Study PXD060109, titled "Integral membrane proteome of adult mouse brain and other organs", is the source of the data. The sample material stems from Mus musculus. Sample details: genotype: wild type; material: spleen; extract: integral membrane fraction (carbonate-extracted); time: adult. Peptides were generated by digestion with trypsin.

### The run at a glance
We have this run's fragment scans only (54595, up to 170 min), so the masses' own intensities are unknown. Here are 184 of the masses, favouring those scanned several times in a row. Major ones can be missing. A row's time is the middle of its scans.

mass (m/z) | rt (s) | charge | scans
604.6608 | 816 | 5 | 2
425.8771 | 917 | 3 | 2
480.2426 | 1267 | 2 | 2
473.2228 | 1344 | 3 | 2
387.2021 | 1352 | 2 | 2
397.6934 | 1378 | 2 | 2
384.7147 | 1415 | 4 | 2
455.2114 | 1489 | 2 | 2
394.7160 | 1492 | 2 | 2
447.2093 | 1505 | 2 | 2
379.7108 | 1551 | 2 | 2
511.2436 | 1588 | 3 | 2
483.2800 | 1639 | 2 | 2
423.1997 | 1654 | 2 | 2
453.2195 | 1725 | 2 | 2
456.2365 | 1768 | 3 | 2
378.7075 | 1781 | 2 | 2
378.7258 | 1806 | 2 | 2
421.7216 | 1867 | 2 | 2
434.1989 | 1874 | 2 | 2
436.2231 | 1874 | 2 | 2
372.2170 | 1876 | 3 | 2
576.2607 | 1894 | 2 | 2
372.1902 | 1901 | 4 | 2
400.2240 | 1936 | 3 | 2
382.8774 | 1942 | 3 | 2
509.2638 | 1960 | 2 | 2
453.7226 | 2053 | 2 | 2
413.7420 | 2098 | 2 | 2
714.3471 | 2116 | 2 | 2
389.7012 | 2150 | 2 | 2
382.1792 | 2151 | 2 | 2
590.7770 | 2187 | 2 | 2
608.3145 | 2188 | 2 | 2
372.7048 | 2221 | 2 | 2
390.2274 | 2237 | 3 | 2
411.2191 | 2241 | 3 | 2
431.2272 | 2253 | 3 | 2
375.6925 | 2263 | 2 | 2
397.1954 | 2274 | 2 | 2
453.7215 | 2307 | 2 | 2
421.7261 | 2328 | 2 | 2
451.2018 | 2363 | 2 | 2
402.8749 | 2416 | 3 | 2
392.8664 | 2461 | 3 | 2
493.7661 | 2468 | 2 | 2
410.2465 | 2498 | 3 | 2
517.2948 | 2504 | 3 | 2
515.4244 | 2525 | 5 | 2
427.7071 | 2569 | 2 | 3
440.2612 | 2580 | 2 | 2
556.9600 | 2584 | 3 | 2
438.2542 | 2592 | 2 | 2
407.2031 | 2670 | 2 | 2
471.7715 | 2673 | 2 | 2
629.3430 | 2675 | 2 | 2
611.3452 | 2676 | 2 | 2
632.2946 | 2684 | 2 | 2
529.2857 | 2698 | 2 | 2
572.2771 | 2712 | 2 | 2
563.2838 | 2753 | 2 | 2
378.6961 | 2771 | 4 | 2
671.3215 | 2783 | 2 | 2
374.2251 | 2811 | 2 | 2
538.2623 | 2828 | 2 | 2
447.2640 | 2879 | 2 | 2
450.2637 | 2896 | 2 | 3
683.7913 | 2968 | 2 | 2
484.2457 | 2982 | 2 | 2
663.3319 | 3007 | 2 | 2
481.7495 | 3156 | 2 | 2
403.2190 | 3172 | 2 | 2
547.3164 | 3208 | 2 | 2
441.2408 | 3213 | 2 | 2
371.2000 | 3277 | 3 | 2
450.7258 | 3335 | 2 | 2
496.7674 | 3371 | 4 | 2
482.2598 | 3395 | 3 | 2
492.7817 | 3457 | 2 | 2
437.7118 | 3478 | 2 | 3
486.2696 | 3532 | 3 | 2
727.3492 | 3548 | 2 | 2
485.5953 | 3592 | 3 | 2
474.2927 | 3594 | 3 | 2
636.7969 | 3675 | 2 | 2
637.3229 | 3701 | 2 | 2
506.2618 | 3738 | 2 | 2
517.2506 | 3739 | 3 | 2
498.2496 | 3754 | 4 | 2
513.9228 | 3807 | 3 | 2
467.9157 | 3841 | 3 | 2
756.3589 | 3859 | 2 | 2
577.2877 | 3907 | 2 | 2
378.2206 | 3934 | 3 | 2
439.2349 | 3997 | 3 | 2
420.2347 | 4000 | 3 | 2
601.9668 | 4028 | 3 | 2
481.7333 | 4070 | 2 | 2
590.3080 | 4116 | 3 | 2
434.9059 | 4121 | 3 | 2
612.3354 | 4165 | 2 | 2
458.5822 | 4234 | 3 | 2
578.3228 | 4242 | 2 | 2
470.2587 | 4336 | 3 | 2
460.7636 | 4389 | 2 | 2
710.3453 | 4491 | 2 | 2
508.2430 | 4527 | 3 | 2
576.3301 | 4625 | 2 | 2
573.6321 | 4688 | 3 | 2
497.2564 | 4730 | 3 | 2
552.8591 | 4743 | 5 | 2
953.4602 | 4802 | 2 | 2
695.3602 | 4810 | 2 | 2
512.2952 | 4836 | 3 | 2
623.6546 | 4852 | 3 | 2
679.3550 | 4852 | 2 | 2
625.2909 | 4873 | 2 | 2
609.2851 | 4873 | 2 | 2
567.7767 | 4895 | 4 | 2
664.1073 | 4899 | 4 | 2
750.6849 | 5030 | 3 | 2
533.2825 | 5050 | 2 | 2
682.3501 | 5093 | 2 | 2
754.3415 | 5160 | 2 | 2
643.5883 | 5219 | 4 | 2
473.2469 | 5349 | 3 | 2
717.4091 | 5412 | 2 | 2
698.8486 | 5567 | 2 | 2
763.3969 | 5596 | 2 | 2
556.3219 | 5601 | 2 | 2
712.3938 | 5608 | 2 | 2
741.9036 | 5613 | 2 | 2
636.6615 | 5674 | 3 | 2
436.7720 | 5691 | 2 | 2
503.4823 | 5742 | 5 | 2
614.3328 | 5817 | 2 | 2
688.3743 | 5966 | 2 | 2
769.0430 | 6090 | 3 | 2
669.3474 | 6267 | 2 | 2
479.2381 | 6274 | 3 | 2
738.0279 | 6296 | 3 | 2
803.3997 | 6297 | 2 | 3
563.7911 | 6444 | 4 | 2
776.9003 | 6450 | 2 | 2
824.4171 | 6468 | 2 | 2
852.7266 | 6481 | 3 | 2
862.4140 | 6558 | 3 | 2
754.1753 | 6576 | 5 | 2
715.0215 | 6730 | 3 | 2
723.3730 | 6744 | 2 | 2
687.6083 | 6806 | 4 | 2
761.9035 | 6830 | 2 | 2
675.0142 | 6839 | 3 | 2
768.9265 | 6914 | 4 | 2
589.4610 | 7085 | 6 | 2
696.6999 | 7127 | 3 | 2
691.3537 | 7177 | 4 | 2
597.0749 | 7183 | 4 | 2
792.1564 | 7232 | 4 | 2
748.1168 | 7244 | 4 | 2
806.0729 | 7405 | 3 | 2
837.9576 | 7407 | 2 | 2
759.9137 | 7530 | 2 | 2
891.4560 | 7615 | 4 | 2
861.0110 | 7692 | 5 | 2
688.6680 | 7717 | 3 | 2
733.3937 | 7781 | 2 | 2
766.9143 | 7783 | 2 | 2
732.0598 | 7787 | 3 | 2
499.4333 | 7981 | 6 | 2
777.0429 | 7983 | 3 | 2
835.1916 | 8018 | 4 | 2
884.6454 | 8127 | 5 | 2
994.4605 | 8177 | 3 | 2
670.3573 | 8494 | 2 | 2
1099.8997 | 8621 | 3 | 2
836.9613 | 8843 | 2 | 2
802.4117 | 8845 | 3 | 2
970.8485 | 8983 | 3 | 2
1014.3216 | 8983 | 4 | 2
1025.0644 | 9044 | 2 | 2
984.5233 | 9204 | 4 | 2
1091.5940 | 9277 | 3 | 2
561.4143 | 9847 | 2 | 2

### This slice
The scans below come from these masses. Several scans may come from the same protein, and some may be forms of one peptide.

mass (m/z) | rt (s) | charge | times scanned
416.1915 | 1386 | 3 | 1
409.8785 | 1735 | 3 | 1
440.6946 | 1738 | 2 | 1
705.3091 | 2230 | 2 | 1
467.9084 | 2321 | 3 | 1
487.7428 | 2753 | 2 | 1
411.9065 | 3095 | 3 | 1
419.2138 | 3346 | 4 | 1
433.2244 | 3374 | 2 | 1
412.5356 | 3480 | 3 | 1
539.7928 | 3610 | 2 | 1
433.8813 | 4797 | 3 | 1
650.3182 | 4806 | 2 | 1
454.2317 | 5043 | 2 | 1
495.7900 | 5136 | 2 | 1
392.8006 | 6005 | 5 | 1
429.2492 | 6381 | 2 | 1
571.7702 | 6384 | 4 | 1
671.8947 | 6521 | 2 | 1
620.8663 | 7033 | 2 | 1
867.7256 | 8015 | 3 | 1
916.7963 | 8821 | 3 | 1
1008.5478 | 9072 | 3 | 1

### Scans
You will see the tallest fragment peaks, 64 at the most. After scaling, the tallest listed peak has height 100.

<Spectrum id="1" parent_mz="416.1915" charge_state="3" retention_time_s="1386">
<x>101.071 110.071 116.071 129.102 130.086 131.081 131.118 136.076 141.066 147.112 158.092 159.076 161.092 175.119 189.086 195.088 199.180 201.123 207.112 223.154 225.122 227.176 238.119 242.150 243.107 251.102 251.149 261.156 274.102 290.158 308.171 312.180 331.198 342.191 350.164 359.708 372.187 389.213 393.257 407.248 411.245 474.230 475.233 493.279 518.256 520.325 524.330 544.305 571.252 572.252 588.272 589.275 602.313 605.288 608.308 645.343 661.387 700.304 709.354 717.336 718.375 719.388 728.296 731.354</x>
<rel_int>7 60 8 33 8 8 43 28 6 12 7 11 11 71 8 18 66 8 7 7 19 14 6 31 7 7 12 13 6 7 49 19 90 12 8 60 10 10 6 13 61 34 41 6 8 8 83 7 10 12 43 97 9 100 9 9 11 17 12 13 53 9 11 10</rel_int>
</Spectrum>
Fragment assignments: 147.112 -> y_1, 493.279 -> y_4, 608.308 -> y_5, 709.354 -> y_6, 189.086 -> b_2, 129.102 -> y_1-H2O, 130.086 -> y_1-NH3, 544.305 -> y_5-CH4SO, 161.092 -> a_2, 136.076 -> imm(Y)
Peptide: TSADYTDAM[+15.9949]KK (probable)
Source protein: NPC intracellular cholesterol transporter 1 (Npc1, O35604)
Likely co-fragmented peptide: LGHLVHR, charge 2, m/z 416.25; its peaks: 175.119 -> y_1, 308.171 -> b_3, 312.180 -> y_2, 411.245 -> y_3, 520.325 -> b_5, 524.330 -> y_4, 661.387 -> y_5

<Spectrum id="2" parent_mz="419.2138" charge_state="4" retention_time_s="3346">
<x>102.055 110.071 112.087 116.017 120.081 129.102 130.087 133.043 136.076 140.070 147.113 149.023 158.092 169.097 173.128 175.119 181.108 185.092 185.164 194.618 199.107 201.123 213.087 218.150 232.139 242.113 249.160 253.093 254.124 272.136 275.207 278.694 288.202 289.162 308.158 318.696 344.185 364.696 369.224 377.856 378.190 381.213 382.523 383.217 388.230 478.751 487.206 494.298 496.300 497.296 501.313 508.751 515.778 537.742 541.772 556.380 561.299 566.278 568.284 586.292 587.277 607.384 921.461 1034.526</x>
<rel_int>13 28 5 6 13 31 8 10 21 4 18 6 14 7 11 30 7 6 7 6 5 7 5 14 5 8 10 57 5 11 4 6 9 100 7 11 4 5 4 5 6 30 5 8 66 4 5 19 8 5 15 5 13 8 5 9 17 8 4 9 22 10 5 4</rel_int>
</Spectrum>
Fragment assignments: none made
Peptide: no peptide assigned

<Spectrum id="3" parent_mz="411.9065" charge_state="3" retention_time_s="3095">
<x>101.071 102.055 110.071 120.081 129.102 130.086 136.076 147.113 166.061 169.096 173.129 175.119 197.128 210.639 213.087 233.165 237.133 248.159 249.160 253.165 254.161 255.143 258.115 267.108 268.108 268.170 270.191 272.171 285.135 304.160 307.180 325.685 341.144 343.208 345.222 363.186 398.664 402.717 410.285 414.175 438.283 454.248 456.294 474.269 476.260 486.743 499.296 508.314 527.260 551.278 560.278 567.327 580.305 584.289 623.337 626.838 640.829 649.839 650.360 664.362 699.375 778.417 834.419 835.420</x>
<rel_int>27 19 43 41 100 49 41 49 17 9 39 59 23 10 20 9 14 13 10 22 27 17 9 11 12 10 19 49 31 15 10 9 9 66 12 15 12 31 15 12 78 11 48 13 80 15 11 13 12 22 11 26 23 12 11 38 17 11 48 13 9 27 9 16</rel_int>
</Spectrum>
Fragment assignments: 175.119 -> y_1, 272.171 -> y_2, 343.208 -> y_3, 456.294 -> y_4, 699.375 -> y_6, 270.191 -> b_2, 438.283 -> b_4, 268.170 -> b_5++, 650.360 -> b_6, 325.685 -> b_6++, 778.417 -> b_7, 254.161 -> y_2-H2O, 255.143 -> y_2-NH3, 567.327 -> y_5-NH3, 253.165 -> b_2-NH3, 210.639 -> b_4-H2O++, 410.285 -> a_4, 341.144 -> internal-PDQ, 101.071 -> imm(Q)
Peptide: LRPAPDQLAPR (confident)
Source protein: Steryl-sulfatase (Sts, P50427)

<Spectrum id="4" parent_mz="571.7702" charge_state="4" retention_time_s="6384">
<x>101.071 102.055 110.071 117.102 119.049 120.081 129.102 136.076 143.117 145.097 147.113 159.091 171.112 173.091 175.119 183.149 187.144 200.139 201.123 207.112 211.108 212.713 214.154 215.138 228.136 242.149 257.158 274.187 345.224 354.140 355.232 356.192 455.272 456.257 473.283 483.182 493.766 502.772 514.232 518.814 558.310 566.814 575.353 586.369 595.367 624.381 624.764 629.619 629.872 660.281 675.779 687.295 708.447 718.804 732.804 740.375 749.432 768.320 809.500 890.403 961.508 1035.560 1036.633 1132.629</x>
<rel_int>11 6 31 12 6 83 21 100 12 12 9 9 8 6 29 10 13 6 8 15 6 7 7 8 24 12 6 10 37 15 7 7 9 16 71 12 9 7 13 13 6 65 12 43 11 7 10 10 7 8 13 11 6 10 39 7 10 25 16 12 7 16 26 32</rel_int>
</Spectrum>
Fragment assignments: 175.119 -> y_1, 274.187 -> y_2, 345.224 -> y_3, 473.283 -> y_4, 586.369 -> y_5, 749.432 -> y_6, 354.140 -> b_3, 483.182 -> b_4, 890.403 -> b_7, 514.232 -> b_8++, 675.779 -> b_10++, 732.804 -> b_11++, 768.320 -> b_12++, 257.158 -> y_2-NH3, 455.272 -> y_4-H2O, 456.257 -> y_4-NH3, 143.117 -> internal-AV-CO, 171.112 -> internal-AV, 214.154 -> internal-LQ-CO, 242.149 -> internal-LQ, 101.071 -> imm(Q), 102.055 -> imm(E), 110.071 -> imm(H), 120.081 -> imm(F), 136.076 -> imm(Y)
Peptide: SEHEFLFHYC[+57.0215]NAYLQAVR (confident)
Source protein: Steryl-sulfatase (Sts, P50427)

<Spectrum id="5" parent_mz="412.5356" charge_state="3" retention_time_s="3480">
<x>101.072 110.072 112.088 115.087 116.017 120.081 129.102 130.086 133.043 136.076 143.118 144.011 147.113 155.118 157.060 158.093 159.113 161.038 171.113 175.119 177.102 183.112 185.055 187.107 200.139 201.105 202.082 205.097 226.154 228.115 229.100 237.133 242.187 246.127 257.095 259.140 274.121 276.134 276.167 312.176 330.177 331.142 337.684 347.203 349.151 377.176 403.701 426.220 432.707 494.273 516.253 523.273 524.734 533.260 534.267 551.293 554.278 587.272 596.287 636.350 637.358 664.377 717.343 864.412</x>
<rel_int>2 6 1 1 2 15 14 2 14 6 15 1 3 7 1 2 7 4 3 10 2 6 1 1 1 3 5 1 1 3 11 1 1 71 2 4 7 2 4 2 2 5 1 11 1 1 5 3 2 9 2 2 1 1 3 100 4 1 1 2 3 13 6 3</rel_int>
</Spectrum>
Fragment assignments: 175.119 -> y_1, 312.176 -> y_2, 426.220 -> y_3, 554.278 -> y_4, 717.343 -> y_5, 864.412 -> y_6, 432.707 -> y_6++, 171.113 -> b_2, 158.093 -> y_1-NH3, 205.097 -> y_3-NH3++, 524.734 -> y_8-NH3++, 143.118 -> a_2, 101.072 -> imm(Q), 110.072 -> imm(H), 112.088 -> imm(R-NH3), 120.081 -> imm(F), 136.076 -> imm(Y)
Peptide: GLSNFYQNHR (probable)
Source protein: Cell cycle control protein 50A (Tmem30a, Q8VEK0)

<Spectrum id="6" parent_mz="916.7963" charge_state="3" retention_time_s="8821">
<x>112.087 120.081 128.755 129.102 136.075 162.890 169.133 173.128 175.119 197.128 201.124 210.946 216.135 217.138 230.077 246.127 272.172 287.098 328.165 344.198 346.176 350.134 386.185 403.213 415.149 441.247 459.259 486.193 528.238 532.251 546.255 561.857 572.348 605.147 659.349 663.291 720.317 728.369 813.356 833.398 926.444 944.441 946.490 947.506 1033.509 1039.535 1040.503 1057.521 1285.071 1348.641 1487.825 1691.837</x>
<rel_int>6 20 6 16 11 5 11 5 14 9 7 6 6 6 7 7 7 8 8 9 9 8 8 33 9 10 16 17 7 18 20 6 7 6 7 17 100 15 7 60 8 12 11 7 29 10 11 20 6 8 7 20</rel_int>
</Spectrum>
Fragment assignments: 175.119 -> y_1, 403.213 -> y_3, 532.251 -> y_4, 663.291 -> y_5, 720.317 -> y_6, 833.398 -> y_7, 946.490 -> y_8, 1033.509 -> y_9, 1348.641 -> y_12, 1691.837 -> y_15, 230.077 -> b_2, 287.098 -> b_3, 415.149 -> b_4, 486.193 -> b_5, 944.441 -> b_9, 1057.521 -> b_10, 386.185 -> y_3-NH3, 813.356 -> b_8-H2O, 926.444 -> b_9-H2O, 1039.535 -> b_10-H2O, 1040.503 -> b_10-NH3, 169.133 -> internal-PV-CO, 173.128 -> internal-LS-CO, 197.128 -> internal-PV, 201.124 -> internal-LS, 328.165 -> internal-PFT-H2O, 344.198 -> internal-PVF, 346.176 -> internal-PFT, 350.134 -> internal-FSD, 459.259 -> internal-PFTI, 546.255 -> internal-PVFSD, 112.087 -> imm(R-NH3), 120.081 -> imm(F)
Peptide: DNGQAPFTIIPVFSDLSILGMEPMR (confident)
Source protein: NPC intracellular cholesterol transporter 1 (Npc1, O35604)

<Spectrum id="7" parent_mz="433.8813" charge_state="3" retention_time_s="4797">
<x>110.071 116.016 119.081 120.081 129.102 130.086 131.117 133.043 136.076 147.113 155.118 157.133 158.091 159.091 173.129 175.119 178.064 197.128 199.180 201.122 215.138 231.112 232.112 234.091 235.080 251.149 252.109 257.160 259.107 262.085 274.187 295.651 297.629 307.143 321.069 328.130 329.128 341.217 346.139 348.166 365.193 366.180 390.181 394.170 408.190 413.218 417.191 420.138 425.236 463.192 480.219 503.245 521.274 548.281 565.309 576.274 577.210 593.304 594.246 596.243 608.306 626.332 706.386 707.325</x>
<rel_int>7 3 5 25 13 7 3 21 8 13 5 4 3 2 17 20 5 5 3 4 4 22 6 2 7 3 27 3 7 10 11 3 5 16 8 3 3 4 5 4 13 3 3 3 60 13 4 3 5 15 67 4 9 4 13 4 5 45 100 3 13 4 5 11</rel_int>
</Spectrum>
Fragment assignments: 175.119 -> y_1, 274.187 -> y_2, 594.246 -> y_4, 297.629 -> y_4++, 707.325 -> y_5, 252.109 -> b_2, 365.193 -> b_3, 480.219 -> b_4, 593.304 -> b_5, 706.386 -> b_6, 158.091 -> y_1-NH3, 257.160 -> y_2-NH3, 417.191 -> y_3-NH3, 235.080 -> b_2-NH3, 348.166 -> b_3-NH3, 463.192 -> b_4-NH3, 576.274 -> b_5-NH3, 565.309 -> a_5, 251.149 -> internal-HL, 321.069 -> internal-C[+57.0215]C[+57.0215], 366.180 -> internal-HLD, 420.138 -> internal-C[+57.0215]C[+57.0215]V, 110.071 -> imm(H), 133.043 -> imm(C(cam))
Peptide: NHLDILC[+57.0215]C[+57.0215]VR (confident)
Source protein: NPC intracellular cholesterol transporter 1 (Npc1, O35604)

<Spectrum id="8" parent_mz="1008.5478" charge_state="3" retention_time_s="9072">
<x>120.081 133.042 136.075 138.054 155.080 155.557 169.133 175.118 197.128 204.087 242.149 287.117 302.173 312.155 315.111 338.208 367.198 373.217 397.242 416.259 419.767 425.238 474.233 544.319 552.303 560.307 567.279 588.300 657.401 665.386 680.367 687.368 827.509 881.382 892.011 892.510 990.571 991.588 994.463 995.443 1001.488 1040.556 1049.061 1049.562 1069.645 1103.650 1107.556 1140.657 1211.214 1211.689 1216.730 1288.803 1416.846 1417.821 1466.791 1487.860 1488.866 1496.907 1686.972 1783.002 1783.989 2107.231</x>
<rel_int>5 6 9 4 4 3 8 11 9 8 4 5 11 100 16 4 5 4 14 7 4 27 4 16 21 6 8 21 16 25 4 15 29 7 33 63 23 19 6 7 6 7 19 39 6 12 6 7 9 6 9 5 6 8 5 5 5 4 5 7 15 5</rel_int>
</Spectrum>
Fragment assignments: 175.118 -> y_1, 416.259 -> y_3, 544.319 -> y_4, 657.401 -> y_5, 827.509 -> y_7, 990.571 -> y_8, 1103.650 -> y_9, 1216.730 -> y_10, 1416.846 -> y_12, 1487.860 -> y_13, 1783.002 -> y_16, 892.011 -> y_16++, 1049.061 -> y_19++, 338.208 -> b_3, 552.303 -> b_5, 665.386 -> b_6, 1040.556 -> y_19-NH3++, 312.155 -> internal-PVD, 315.111 -> internal-PGC[+57.0215], 367.198 -> internal-PPTA, 425.238 -> internal-PVDI, 567.279 -> internal-PPTAEA, 588.300 -> internal-PVDIY, 687.368 -> internal-PVDIYV, 133.042 -> imm(C(cam)), 136.075 -> imm(Y), 892.510 -> y_16++ isotope, 1049.562 -> y_19++ isotope, 1488.866 -> y_13 isotope
Peptide: [+27.9949]-IVPVDIYVPGC[+57.0215]PPTAEALLYGILQLQR (probable)
Source protein: NADH dehydrogenase [ubiquinone] iron-sulfur protein 7, mitochondrial (Ndufs7, Q9DC70)

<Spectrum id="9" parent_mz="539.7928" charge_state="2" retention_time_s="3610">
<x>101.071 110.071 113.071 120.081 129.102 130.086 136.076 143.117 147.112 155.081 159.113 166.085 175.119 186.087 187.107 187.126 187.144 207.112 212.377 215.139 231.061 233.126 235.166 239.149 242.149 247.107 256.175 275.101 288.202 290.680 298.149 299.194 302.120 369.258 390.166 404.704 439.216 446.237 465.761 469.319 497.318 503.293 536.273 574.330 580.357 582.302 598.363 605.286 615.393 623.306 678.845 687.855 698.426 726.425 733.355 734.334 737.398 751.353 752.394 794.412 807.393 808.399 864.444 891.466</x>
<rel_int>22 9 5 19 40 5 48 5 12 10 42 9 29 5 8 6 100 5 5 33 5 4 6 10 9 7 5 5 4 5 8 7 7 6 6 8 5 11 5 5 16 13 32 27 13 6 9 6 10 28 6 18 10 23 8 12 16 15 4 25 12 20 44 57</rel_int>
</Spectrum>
Fragment assignments: 147.112 -> y_1, 439.216 -> y_3, 536.273 -> y_4, 623.306 -> y_5, 751.353 -> y_6, 864.444 -> y_7, 215.139 -> b_2, 129.102 -> y_1-H2O, 130.086 -> y_1-NH3, 605.286 -> y_5-H2O, 733.355 -> y_6-H2O, 734.334 -> y_6-NH3, 187.144 -> a_2, 390.166 -> internal-PYE, 101.071 -> imm(Q), 136.076 -> imm(Y)
Peptide: TIIQSPYEK (confident)
Source protein: Beta-1-syntrophin (Sntb1, Q99L88)

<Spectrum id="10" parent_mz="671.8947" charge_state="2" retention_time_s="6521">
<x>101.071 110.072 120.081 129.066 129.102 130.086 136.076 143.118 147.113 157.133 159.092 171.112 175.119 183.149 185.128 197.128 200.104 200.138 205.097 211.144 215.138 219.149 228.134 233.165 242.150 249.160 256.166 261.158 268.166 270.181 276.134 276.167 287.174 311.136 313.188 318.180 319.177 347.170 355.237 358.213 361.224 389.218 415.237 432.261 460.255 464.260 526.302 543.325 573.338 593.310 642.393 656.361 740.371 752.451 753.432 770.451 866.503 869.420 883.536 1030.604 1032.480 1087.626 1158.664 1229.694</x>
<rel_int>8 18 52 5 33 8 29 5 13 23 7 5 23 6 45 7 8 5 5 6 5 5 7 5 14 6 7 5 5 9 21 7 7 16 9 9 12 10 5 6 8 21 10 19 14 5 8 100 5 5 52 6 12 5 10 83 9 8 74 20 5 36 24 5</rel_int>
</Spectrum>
Fragment assignments: 175.119 -> y_1, 276.167 -> y_2, 543.325 -> y_5, 642.393 -> y_6, 770.451 -> y_7, 883.536 -> y_8, 1030.604 -> y_9, 1087.626 -> y_10, 1158.664 -> y_11, 1229.694 -> y_12, 185.128 -> b_2, 256.166 -> b_3, 313.188 -> b_4, 460.255 -> b_5, 573.338 -> b_6, 526.302 -> y_5-NH3, 753.432 -> y_7-NH3, 866.503 -> y_8-NH3, 157.133 -> a_2, 432.261 -> a_5, 129.066 -> internal-AG, 143.118 -> internal-AV-CO, 171.112 -> internal-AV, 197.128 -> internal-VP, 200.104 -> internal-AAG, 200.138 -> internal-QV-CO, 205.097 -> internal-GF, 228.134 -> internal-QV, 233.165 -> internal-FL-CO, 242.150 -> internal-LQ, 261.158 -> internal-FL, 268.166 -> internal-VPA, 276.134 -> internal-AGF, 318.180 -> internal-GFL, 347.170 -> internal-AAGF, 389.218 -> internal-FLQ, 101.071 -> imm(Q), 120.081 -> imm(F)
Peptide: LAAGFLQVPAVTR (confident)
Source protein: Derlin-3 (Derl3, Q9D8K3)

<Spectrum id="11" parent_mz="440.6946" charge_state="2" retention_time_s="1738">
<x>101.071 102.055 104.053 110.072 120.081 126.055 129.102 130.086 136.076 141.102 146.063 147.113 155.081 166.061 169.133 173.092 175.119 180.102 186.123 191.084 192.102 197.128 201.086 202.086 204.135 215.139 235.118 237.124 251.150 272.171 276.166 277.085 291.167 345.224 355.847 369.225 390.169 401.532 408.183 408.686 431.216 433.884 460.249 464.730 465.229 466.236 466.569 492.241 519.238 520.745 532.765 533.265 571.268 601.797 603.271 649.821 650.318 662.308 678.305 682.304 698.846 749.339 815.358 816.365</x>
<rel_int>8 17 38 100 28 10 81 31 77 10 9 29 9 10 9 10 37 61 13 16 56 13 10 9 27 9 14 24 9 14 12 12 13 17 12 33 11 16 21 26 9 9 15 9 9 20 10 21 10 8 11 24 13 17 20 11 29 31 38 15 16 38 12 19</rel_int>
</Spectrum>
Fragment assignments: 175.119 -> y_1, 345.224 -> y_3, 460.249 -> y_4, 662.308 -> y_6, 749.339 -> y_7, 191.084 -> a_2, 104.053 -> imm(M)
Peptide: MSSDDGIR (probable)
Source protein: Beta-1-syntrophin (Sntb1, Q99L88)

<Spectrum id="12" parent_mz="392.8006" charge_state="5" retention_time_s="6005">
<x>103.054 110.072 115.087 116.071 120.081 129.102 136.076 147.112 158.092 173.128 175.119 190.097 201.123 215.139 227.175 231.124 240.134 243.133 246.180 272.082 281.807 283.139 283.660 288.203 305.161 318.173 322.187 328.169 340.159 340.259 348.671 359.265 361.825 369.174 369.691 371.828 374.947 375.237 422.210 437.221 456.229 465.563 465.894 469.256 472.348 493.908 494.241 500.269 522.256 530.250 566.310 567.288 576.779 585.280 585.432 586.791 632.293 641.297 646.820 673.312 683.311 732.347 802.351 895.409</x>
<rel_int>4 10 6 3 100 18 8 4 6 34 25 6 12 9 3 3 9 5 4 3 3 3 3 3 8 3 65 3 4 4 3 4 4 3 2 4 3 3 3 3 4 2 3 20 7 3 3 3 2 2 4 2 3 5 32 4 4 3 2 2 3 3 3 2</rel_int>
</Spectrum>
Fragment assignments: 175.119 -> y_1, 322.187 -> y_2, 469.256 -> y_3, 566.310 -> y_4, 283.660 -> y_4++, 243.133 -> b_2, 500.269 -> b_4, 465.563 -> b_11+++, 158.092 -> y_1-NH3, 305.161 -> y_2-NH3, 586.791 -> b_9-H2O++, 215.139 -> a_2, 110.072 -> imm(H), 120.081 -> imm(F), 136.076 -> imm(Y), 465.894 -> b_11+++ isotope
Peptide: LEKEYFDKHFGPFFR (probable)
Source protein: NPC intracellular cholesterol transporter 1 (Npc1, O35604)

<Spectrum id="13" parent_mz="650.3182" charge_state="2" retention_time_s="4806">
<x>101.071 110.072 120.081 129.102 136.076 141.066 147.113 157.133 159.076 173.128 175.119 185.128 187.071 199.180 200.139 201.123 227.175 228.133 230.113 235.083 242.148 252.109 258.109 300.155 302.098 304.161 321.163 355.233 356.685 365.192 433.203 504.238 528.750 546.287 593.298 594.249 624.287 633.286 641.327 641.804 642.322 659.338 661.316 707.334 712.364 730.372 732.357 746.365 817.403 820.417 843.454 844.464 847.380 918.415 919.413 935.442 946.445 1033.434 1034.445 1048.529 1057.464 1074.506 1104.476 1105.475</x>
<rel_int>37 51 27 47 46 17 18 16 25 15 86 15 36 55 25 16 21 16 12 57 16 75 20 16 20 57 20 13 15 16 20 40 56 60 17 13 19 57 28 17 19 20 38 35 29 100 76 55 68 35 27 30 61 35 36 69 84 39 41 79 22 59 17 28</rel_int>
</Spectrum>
Same neutral mass as scan 7, in a different charge state and at about the same time. Recurring here: that scan's b_2, b_3, b_5, y_1, y_4 and y_5.
Fragment assignments: 175.119 -> y_1, 594.249 -> y_4, 707.334 -> y_5, 820.417 -> y_6, 935.442 -> y_7, 1048.529 -> y_8, 252.109 -> b_2, 365.192 -> b_3, 593.298 -> b_5, 918.415 -> y_7-NH3, 235.083 -> b_2-NH3, 641.804 -> precursor-NH3++, 110.072 -> imm(H), 919.413 -> y_7-NH3 isotope
Peptide: NHLDILC[+57.0215]C[+57.0215]VR (confident)
Source protein: NPC intracellular cholesterol transporter 1 (Npc1, O35604)

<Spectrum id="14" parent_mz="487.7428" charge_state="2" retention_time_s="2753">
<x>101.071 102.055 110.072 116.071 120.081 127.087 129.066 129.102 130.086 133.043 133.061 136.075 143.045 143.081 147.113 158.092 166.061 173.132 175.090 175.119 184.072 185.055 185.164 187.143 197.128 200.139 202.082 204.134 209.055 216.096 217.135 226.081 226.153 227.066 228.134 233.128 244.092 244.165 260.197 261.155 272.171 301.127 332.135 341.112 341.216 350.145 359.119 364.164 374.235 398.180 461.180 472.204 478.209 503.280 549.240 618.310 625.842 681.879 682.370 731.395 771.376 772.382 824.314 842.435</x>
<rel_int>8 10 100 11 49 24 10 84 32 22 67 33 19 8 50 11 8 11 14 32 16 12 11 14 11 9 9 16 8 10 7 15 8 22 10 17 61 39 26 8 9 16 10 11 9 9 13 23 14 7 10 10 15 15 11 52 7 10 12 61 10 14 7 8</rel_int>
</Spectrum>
Fragment assignments: 147.113 -> y_1, 503.280 -> y_4, 731.395 -> y_6, 244.092 -> b_2, 359.119 -> b_3, 472.204 -> b_4, 129.102 -> y_1-H2O, 130.086 -> y_1-NH3, 226.081 -> b_2-H2O, 227.066 -> b_2-NH3, 341.112 -> b_3-H2O, 101.071 -> a_1, 216.096 -> a_2
Peptide: QDDLDLQK (unlikely)
Source protein: Telomeric repeat-binding factor 2-interacting protein 1 (Terf2ip, Q91VL8), if the peptide is right

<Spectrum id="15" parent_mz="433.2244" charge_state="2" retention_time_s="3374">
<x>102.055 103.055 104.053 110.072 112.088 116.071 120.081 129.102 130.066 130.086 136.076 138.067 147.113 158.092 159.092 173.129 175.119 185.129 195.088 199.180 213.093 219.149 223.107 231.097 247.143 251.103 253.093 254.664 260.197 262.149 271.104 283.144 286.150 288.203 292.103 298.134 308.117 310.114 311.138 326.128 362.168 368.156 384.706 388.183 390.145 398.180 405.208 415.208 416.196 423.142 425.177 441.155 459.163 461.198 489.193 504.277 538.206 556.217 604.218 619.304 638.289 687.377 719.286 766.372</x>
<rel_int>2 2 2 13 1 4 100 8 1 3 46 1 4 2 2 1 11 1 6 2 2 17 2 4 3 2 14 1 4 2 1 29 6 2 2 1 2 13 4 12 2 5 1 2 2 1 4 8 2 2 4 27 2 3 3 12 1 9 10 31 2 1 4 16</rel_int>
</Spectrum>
Fragment assignments: 175.119 -> y_1, 405.208 -> y_3, 504.277 -> y_4, 619.304 -> y_5, 766.372 -> y_6, 247.143 -> b_2, 362.168 -> b_3, 158.092 -> y_1-NH3, 286.150 -> y_2-H2O, 388.183 -> y_3-NH3, 219.149 -> a_2, 231.097 -> internal-TE, 102.055 -> imm(E), 112.088 -> imm(R-NH3), 120.081 -> imm(F)
Peptide: VFDVTER (confident)
Source protein: NAD-dependent protein deacetylase sirtuin-7 (Sirt7, Q8BKJ9)

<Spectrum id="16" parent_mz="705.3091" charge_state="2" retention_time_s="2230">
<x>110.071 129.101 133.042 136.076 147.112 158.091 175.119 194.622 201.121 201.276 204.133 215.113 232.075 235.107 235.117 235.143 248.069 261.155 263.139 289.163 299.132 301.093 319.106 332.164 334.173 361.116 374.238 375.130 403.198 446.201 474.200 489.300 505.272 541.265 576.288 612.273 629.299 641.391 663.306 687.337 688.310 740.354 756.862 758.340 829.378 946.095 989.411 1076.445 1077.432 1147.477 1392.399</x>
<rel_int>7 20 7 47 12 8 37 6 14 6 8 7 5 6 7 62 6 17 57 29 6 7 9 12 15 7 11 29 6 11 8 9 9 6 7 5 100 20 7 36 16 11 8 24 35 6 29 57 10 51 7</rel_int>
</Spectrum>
Fragment assignments: 175.119 -> y_1, 289.163 -> y_3, 629.299 -> y_6, 758.340 -> y_7, 829.378 -> y_8, 989.411 -> y_9, 1076.445 -> y_10, 1147.477 -> y_11, 263.139 -> b_2, 334.173 -> b_3, 158.091 -> y_1-NH3, 215.113 -> y_2-NH3, 612.273 -> y_6-NH3, 403.198 -> b_4-H2O, 235.143 -> a_2, 232.075 -> internal-C[+57.0215]A, 235.107 -> internal-YA, 248.069 -> internal-SC[+57.0215], 301.093 -> internal-ASC[+57.0215]-H2O, 319.106 -> internal-ASC[+57.0215], 361.116 -> internal-C[+57.0215]AE, 133.042 -> imm(C(cam)), 136.076 -> imm(Y)
Peptide: VYASC[+57.0215]AEPQDGGR (confident)
Source protein: Guanine nucleotide-binding protein subunit alpha-15 (Gna15, P30678)

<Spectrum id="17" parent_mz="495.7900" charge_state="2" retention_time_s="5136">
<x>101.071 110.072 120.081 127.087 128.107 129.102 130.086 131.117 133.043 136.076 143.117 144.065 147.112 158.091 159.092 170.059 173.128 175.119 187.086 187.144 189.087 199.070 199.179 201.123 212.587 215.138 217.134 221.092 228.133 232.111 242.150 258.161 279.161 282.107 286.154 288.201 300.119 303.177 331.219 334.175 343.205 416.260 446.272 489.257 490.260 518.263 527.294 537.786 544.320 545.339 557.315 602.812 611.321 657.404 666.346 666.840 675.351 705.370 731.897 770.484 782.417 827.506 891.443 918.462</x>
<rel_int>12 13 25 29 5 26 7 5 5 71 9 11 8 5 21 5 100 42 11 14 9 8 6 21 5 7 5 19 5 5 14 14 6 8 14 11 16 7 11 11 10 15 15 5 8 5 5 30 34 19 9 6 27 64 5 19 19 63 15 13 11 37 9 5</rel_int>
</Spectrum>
Relative to scan 8, this peptide measures about 2033.06 Da lighter. Recurring here: scan 8's y_1, y_3, y_4, y_5 and y_7.
Fragment assignments: 175.119 -> y_1, 303.177 -> y_2, 416.260 -> y_3, 544.320 -> y_4, 657.404 -> y_5, 770.484 -> y_6, 827.506 -> y_7, 221.092 -> b_2, 334.175 -> b_3, 158.091 -> y_1-NH3, 527.294 -> y_4-NH3, 101.071 -> imm(Q), 136.076 -> imm(Y)
Peptide: YGILQLQR (confident)
Source protein: NADH dehydrogenase [ubiquinone] iron-sulfur protein 7, mitochondrial (Ndufs7, Q9DC70)

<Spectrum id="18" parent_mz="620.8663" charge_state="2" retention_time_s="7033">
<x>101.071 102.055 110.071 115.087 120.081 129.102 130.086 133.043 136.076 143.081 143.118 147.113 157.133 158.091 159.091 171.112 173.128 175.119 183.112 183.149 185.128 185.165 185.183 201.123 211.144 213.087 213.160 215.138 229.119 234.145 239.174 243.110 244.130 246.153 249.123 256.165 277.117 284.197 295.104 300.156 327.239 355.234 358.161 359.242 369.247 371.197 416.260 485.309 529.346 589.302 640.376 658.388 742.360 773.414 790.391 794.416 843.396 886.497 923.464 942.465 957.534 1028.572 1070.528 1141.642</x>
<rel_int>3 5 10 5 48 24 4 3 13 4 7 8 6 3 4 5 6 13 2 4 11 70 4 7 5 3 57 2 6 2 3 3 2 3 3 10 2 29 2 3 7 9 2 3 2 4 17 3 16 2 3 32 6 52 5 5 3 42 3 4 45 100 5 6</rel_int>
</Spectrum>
Fragment assignments: 175.119 -> y_1, 246.153 -> y_2, 359.242 -> y_3, 416.260 -> y_4, 529.346 -> y_5, 658.388 -> y_6, 773.414 -> y_7, 886.497 -> y_8, 957.534 -> y_9, 1028.572 -> y_10, 213.160 -> b_2, 284.197 -> b_3, 355.234 -> b_4, 158.091 -> y_1-NH3, 640.376 -> y_6-H2O, 185.165 -> a_2, 327.239 -> a_4, 115.087 -> internal-AA-CO, 143.081 -> internal-AA, 143.118 -> internal-LG-CO, 157.133 -> internal-LA-CO, 171.112 -> internal-LG, 185.128 -> internal-LA, 201.123 -> internal-LD-CO, 229.119 -> internal-LD, 256.165 -> internal-LAA, 300.156 -> internal-ALD, 358.161 -> internal-LDE, 369.247 -> internal-LAAL, 102.055 -> imm(E)
Peptide: VLAALDELGLAR (confident)
Source protein: Steryl-sulfatase (Sts, P50427)

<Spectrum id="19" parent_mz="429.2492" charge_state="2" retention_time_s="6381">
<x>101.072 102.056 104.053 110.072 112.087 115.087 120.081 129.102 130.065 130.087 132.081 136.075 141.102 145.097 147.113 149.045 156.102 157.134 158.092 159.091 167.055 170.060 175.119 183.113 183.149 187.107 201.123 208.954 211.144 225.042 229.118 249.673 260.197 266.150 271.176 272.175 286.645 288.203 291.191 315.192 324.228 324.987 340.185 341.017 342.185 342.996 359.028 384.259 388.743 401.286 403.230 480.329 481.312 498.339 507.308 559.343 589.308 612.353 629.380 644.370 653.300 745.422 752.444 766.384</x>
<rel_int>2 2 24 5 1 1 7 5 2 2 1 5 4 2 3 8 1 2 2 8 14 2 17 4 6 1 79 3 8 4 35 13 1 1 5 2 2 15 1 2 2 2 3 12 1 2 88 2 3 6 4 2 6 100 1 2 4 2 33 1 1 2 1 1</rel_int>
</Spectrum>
Fragment assignments: 175.119 -> y_1, 288.203 -> y_2, 401.286 -> y_3, 498.339 -> y_4, 249.673 -> y_4++, 629.380 -> y_5, 315.192 -> y_5++, 229.118 -> b_2, 158.092 -> y_1-NH3, 271.176 -> y_2-NH3, 384.259 -> y_3-NH3, 480.329 -> y_4-H2O, 481.312 -> y_4-NH3, 612.353 -> y_5-NH3, 201.123 -> a_2, 183.149 -> internal-PL-CO, 211.144 -> internal-PL, 324.228 -> internal-PLL, 342.185 -> internal-LMP, 104.053 -> imm(M), 112.087 -> imm(R-NH3)
Peptide: DLMPLLR (probable)
Source protein: Steryl-sulfatase (Sts, P50427)

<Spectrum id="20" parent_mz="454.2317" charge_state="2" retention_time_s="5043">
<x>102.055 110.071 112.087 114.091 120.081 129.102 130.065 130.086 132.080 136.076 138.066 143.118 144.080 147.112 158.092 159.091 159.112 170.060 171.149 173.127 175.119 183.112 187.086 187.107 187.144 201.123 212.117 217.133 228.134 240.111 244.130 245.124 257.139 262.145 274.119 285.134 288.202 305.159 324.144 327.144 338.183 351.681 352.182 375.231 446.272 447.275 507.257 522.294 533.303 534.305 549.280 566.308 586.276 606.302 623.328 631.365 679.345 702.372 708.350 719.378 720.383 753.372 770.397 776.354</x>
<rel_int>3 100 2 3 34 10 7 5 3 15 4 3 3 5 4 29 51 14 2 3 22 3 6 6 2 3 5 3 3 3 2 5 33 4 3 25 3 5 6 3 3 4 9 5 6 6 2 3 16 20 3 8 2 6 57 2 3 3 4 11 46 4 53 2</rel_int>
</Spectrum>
Fragment assignments: 175.119 -> y_1, 566.308 -> y_4, 623.328 -> y_5, 770.397 -> y_6, 285.134 -> b_2, 586.276 -> b_5, 158.092 -> y_1-NH3, 305.159 -> y_2-NH3, 549.280 -> y_4-NH3, 606.302 -> y_5-NH3, 753.372 -> y_6-NH3, 324.144 -> b_3-H2O, 257.139 -> a_2, 110.071 -> imm(H), 112.087 -> imm(R-NH3), 120.081 -> imm(F)
Peptide: HFGPFFR (confident)
Source protein: NPC intracellular cholesterol transporter 1 (Npc1, O35604) (or a close relative)

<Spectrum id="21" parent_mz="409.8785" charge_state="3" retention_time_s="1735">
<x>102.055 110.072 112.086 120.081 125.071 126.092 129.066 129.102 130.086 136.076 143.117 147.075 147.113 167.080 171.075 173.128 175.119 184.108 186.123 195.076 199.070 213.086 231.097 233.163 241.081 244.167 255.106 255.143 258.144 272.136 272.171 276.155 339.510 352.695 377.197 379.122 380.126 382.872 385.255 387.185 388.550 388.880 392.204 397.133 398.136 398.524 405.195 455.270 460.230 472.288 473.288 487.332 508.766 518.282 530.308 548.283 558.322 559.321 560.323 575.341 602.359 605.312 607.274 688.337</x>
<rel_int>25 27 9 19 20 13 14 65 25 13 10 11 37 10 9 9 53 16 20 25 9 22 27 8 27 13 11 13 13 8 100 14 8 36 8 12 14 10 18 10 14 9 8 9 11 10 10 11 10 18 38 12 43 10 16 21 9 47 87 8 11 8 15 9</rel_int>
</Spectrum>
Fragment assignments: 147.113 -> y_1, 276.155 -> y_2, 405.195 -> y_3, 518.282 -> y_4, 605.312 -> y_5, 508.766 -> y_9++, 339.510 -> y_9+++, 129.102 -> y_1-H2O, 130.086 -> y_1-NH3, 258.144 -> y_2-H2O, 387.185 -> y_3-H2O, 548.283 -> y_10-H2O++, 195.076 -> b_2-NH3, 184.108 -> a_2, 102.055 -> imm(E)
Peptide: NPPGKESLEEK (confident)
Source protein: Cell cycle control protein 50A (Tmem30a, Q8VEK0)

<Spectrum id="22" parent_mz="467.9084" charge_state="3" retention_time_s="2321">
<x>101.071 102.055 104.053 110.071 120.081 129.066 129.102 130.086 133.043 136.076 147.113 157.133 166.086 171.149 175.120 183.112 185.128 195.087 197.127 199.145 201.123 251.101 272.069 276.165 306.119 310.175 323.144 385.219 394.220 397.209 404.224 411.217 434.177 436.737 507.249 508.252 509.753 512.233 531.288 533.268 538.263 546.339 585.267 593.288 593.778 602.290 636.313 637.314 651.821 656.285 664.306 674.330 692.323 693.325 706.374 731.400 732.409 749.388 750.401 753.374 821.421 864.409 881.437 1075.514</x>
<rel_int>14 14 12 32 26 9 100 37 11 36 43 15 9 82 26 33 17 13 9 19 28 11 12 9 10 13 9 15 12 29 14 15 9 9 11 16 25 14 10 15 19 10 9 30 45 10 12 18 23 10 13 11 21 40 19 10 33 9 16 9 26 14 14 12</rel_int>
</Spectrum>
Fragment assignments: 147.113 -> y_1, 310.175 -> y_2, 397.209 -> y_3, 512.233 -> y_4, 753.374 -> y_6, 881.437 -> y_7, 509.753 -> y_8++, 1075.514 -> y_9, 538.263 -> y_9++, 602.290 -> y_10++, 651.821 -> y_11++, 199.145 -> b_2, 129.102 -> y_1-H2O, 130.086 -> y_1-NH3, 864.409 -> y_7-NH3, 593.288 -> y_10-H2O++, 593.778 -> y_10-NH3++, 436.737 -> b_8-H2O++, 171.149 -> a_2, 195.087 -> internal-GH, 251.101 -> internal-SY, 323.144 -> internal-QGH, 101.071 -> imm(Q), 110.071 -> imm(H), 136.076 -> imm(Y)
Peptide: VVQGHQQLDSYK (confident)
Source protein: Ubiquitin-like modifier-activating enzyme 1 (Uba1, Q02053)

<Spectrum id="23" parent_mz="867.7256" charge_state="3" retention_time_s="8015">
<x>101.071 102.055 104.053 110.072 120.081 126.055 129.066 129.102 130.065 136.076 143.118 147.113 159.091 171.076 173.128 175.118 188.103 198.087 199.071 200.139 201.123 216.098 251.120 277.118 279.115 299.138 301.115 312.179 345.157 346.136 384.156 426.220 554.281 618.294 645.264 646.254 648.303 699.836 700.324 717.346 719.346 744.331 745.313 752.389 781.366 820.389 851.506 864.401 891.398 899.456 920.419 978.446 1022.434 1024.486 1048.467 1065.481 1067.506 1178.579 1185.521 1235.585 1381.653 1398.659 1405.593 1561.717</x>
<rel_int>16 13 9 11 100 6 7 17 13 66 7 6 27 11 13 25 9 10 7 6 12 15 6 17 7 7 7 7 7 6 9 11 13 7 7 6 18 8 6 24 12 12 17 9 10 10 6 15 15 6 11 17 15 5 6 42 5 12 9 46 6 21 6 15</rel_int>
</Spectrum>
Compared with scan 5, the neutral mass is about 1365.57 Da heavier. Shared peaks include scan 5's y_1, y_2, y_3, y_4, y_5 and y_6.
Fragment assignments: 175.118 -> y_1, 312.179 -> y_2, 426.220 -> y_3, 554.281 -> y_4, 717.346 -> y_5, 864.401 -> y_6, 978.446 -> y_7, 1065.481 -> y_8, 1178.579 -> y_9, 1235.585 -> y_10, 618.294 -> y_10++, 1398.659 -> y_11, 699.836 -> y_11++, 1561.717 -> y_12, 781.366 -> y_12++, 920.419 -> y_14++, 216.098 -> b_2, 700.324 -> y_5-NH3, 1048.467 -> y_8-NH3, 1381.653 -> y_11-NH3, 198.087 -> b_2-H2O, 199.071 -> b_2-NH3, 345.157 -> b_3-H2O, 346.136 -> b_3-NH3, 645.264 -> b_6-H2O, 646.254 -> b_6-NH3, 744.331 -> b_7-H2O, 745.313 -> b_7-NH3, 891.398 -> b_8-H2O, 1022.434 -> b_9-H2O, 1185.521 -> b_10-H2O, 1405.593 -> b_12-H2O, 101.071 -> a_1, 188.103 -> a_2, 173.128 -> internal-LS-CO, 201.123 -> internal-LS, 251.120 -> internal-FM-CO, 277.118 -> internal-FE, 279.115 -> internal-FM, 301.115 -> internal-EGN, 384.156 -> internal-YYG, 102.055 -> imm(E), 104.053 -> imm(M), 110.072 -> imm(H), 120.081 -> imm(F), 136.076 -> imm(Y)
Peptide: QSFEGNVFMYYGLSNFYQNHR (confident)
Source protein: Cell cycle control protein 50A (Tmem30a, Q8VEK0)

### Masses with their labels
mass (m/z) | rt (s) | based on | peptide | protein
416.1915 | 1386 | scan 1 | TSADYTDAM[+15.9949]KK | Npc1
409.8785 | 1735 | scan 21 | NPPGKESLEEK | Tmem30a
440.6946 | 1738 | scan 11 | MSSDDGIR | Sntb1
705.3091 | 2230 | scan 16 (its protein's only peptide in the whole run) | VYASC[+57.0215]AEPQDGGR | Gna15 (rests on one peptide)
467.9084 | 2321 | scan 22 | VVQGHQQLDSYK | Uba1
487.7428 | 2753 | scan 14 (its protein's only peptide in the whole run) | QDDLDLQK (only a guess) | Terf2ip, if the peptide is right (rests on one peptide)
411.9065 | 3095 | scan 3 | LRPAPDQLAPR | Sts
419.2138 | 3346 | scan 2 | not assigned | -
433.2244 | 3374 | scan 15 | VFDVTER | Sirt7
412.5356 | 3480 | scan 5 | GLSNFYQNHR | Tmem30a
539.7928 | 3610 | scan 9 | TIIQSPYEK | Sntb1
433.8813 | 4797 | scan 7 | NHLDILC[+57.0215]C[+57.0215]VR | Npc1
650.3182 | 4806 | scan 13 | NHLDILC[+57.0215]C[+57.0215]VR | Npc1
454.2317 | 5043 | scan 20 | HFGPFFR | Npc1 (or a close relative)
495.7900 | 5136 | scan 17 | YGILQLQR | Ndufs7
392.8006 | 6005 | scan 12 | LEKEYFDKHFGPFFR | Npc1
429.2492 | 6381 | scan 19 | DLMPLLR | Sts
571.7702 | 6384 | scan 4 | SEHEFLFHYC[+57.0215]NAYLQAVR | Sts
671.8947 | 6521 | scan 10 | LAAGFLQVPAVTR | Derl3
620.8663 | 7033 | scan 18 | VLAALDELGLAR | Sts
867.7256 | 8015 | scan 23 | QSFEGNVFMYYGLSNFYQNHR | Tmem30a
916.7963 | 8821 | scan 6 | DNGQAPFTIIPVFSDLSILGMEPMR | Npc1
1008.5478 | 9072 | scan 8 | [+27.9949]-IVPVDIYVPGC[+57.0215]PPTAEALLYGILQLQR | Ndufs7

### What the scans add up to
- Scans 1, 6, 7, 12, 13 and 20: 5 peptides of NPC intracellular cholesterol transporter 1 (Npc1, O35604). These scans cover residues 197-221, 390-404, 793-802 and 1046-1056 of its 1277 residues. 1 of the peptides could also come from a close relative.
- Scans 3, 4, 18 and 19: 4 peptides of Steryl-sulfatase (Sts, P50427). These scans cover residues 330-341, 433-439, 445-462 and 548-558 of its 624 residues.
- Scans 5, 21 and 23: 3 peptides of Cell cycle control protein 50A (Tmem30a, Q8VEK0). These scans cover residues 112-132 and 218-228 of its 364 residues.
- Scans 8 and 17: 2 peptides of NADH dehydrogenase [ubiquinone] iron-sulfur protein 7, mitochondrial (Ndufs7, Q9DC70). These scans cover residues 184-210 of its 224 residues.
- Scans 9 and 11: 2 peptides of Beta-1-syntrophin (Sntb1, Q99L88). These scans cover residues 476-484 and 487-494 of its 537 residues.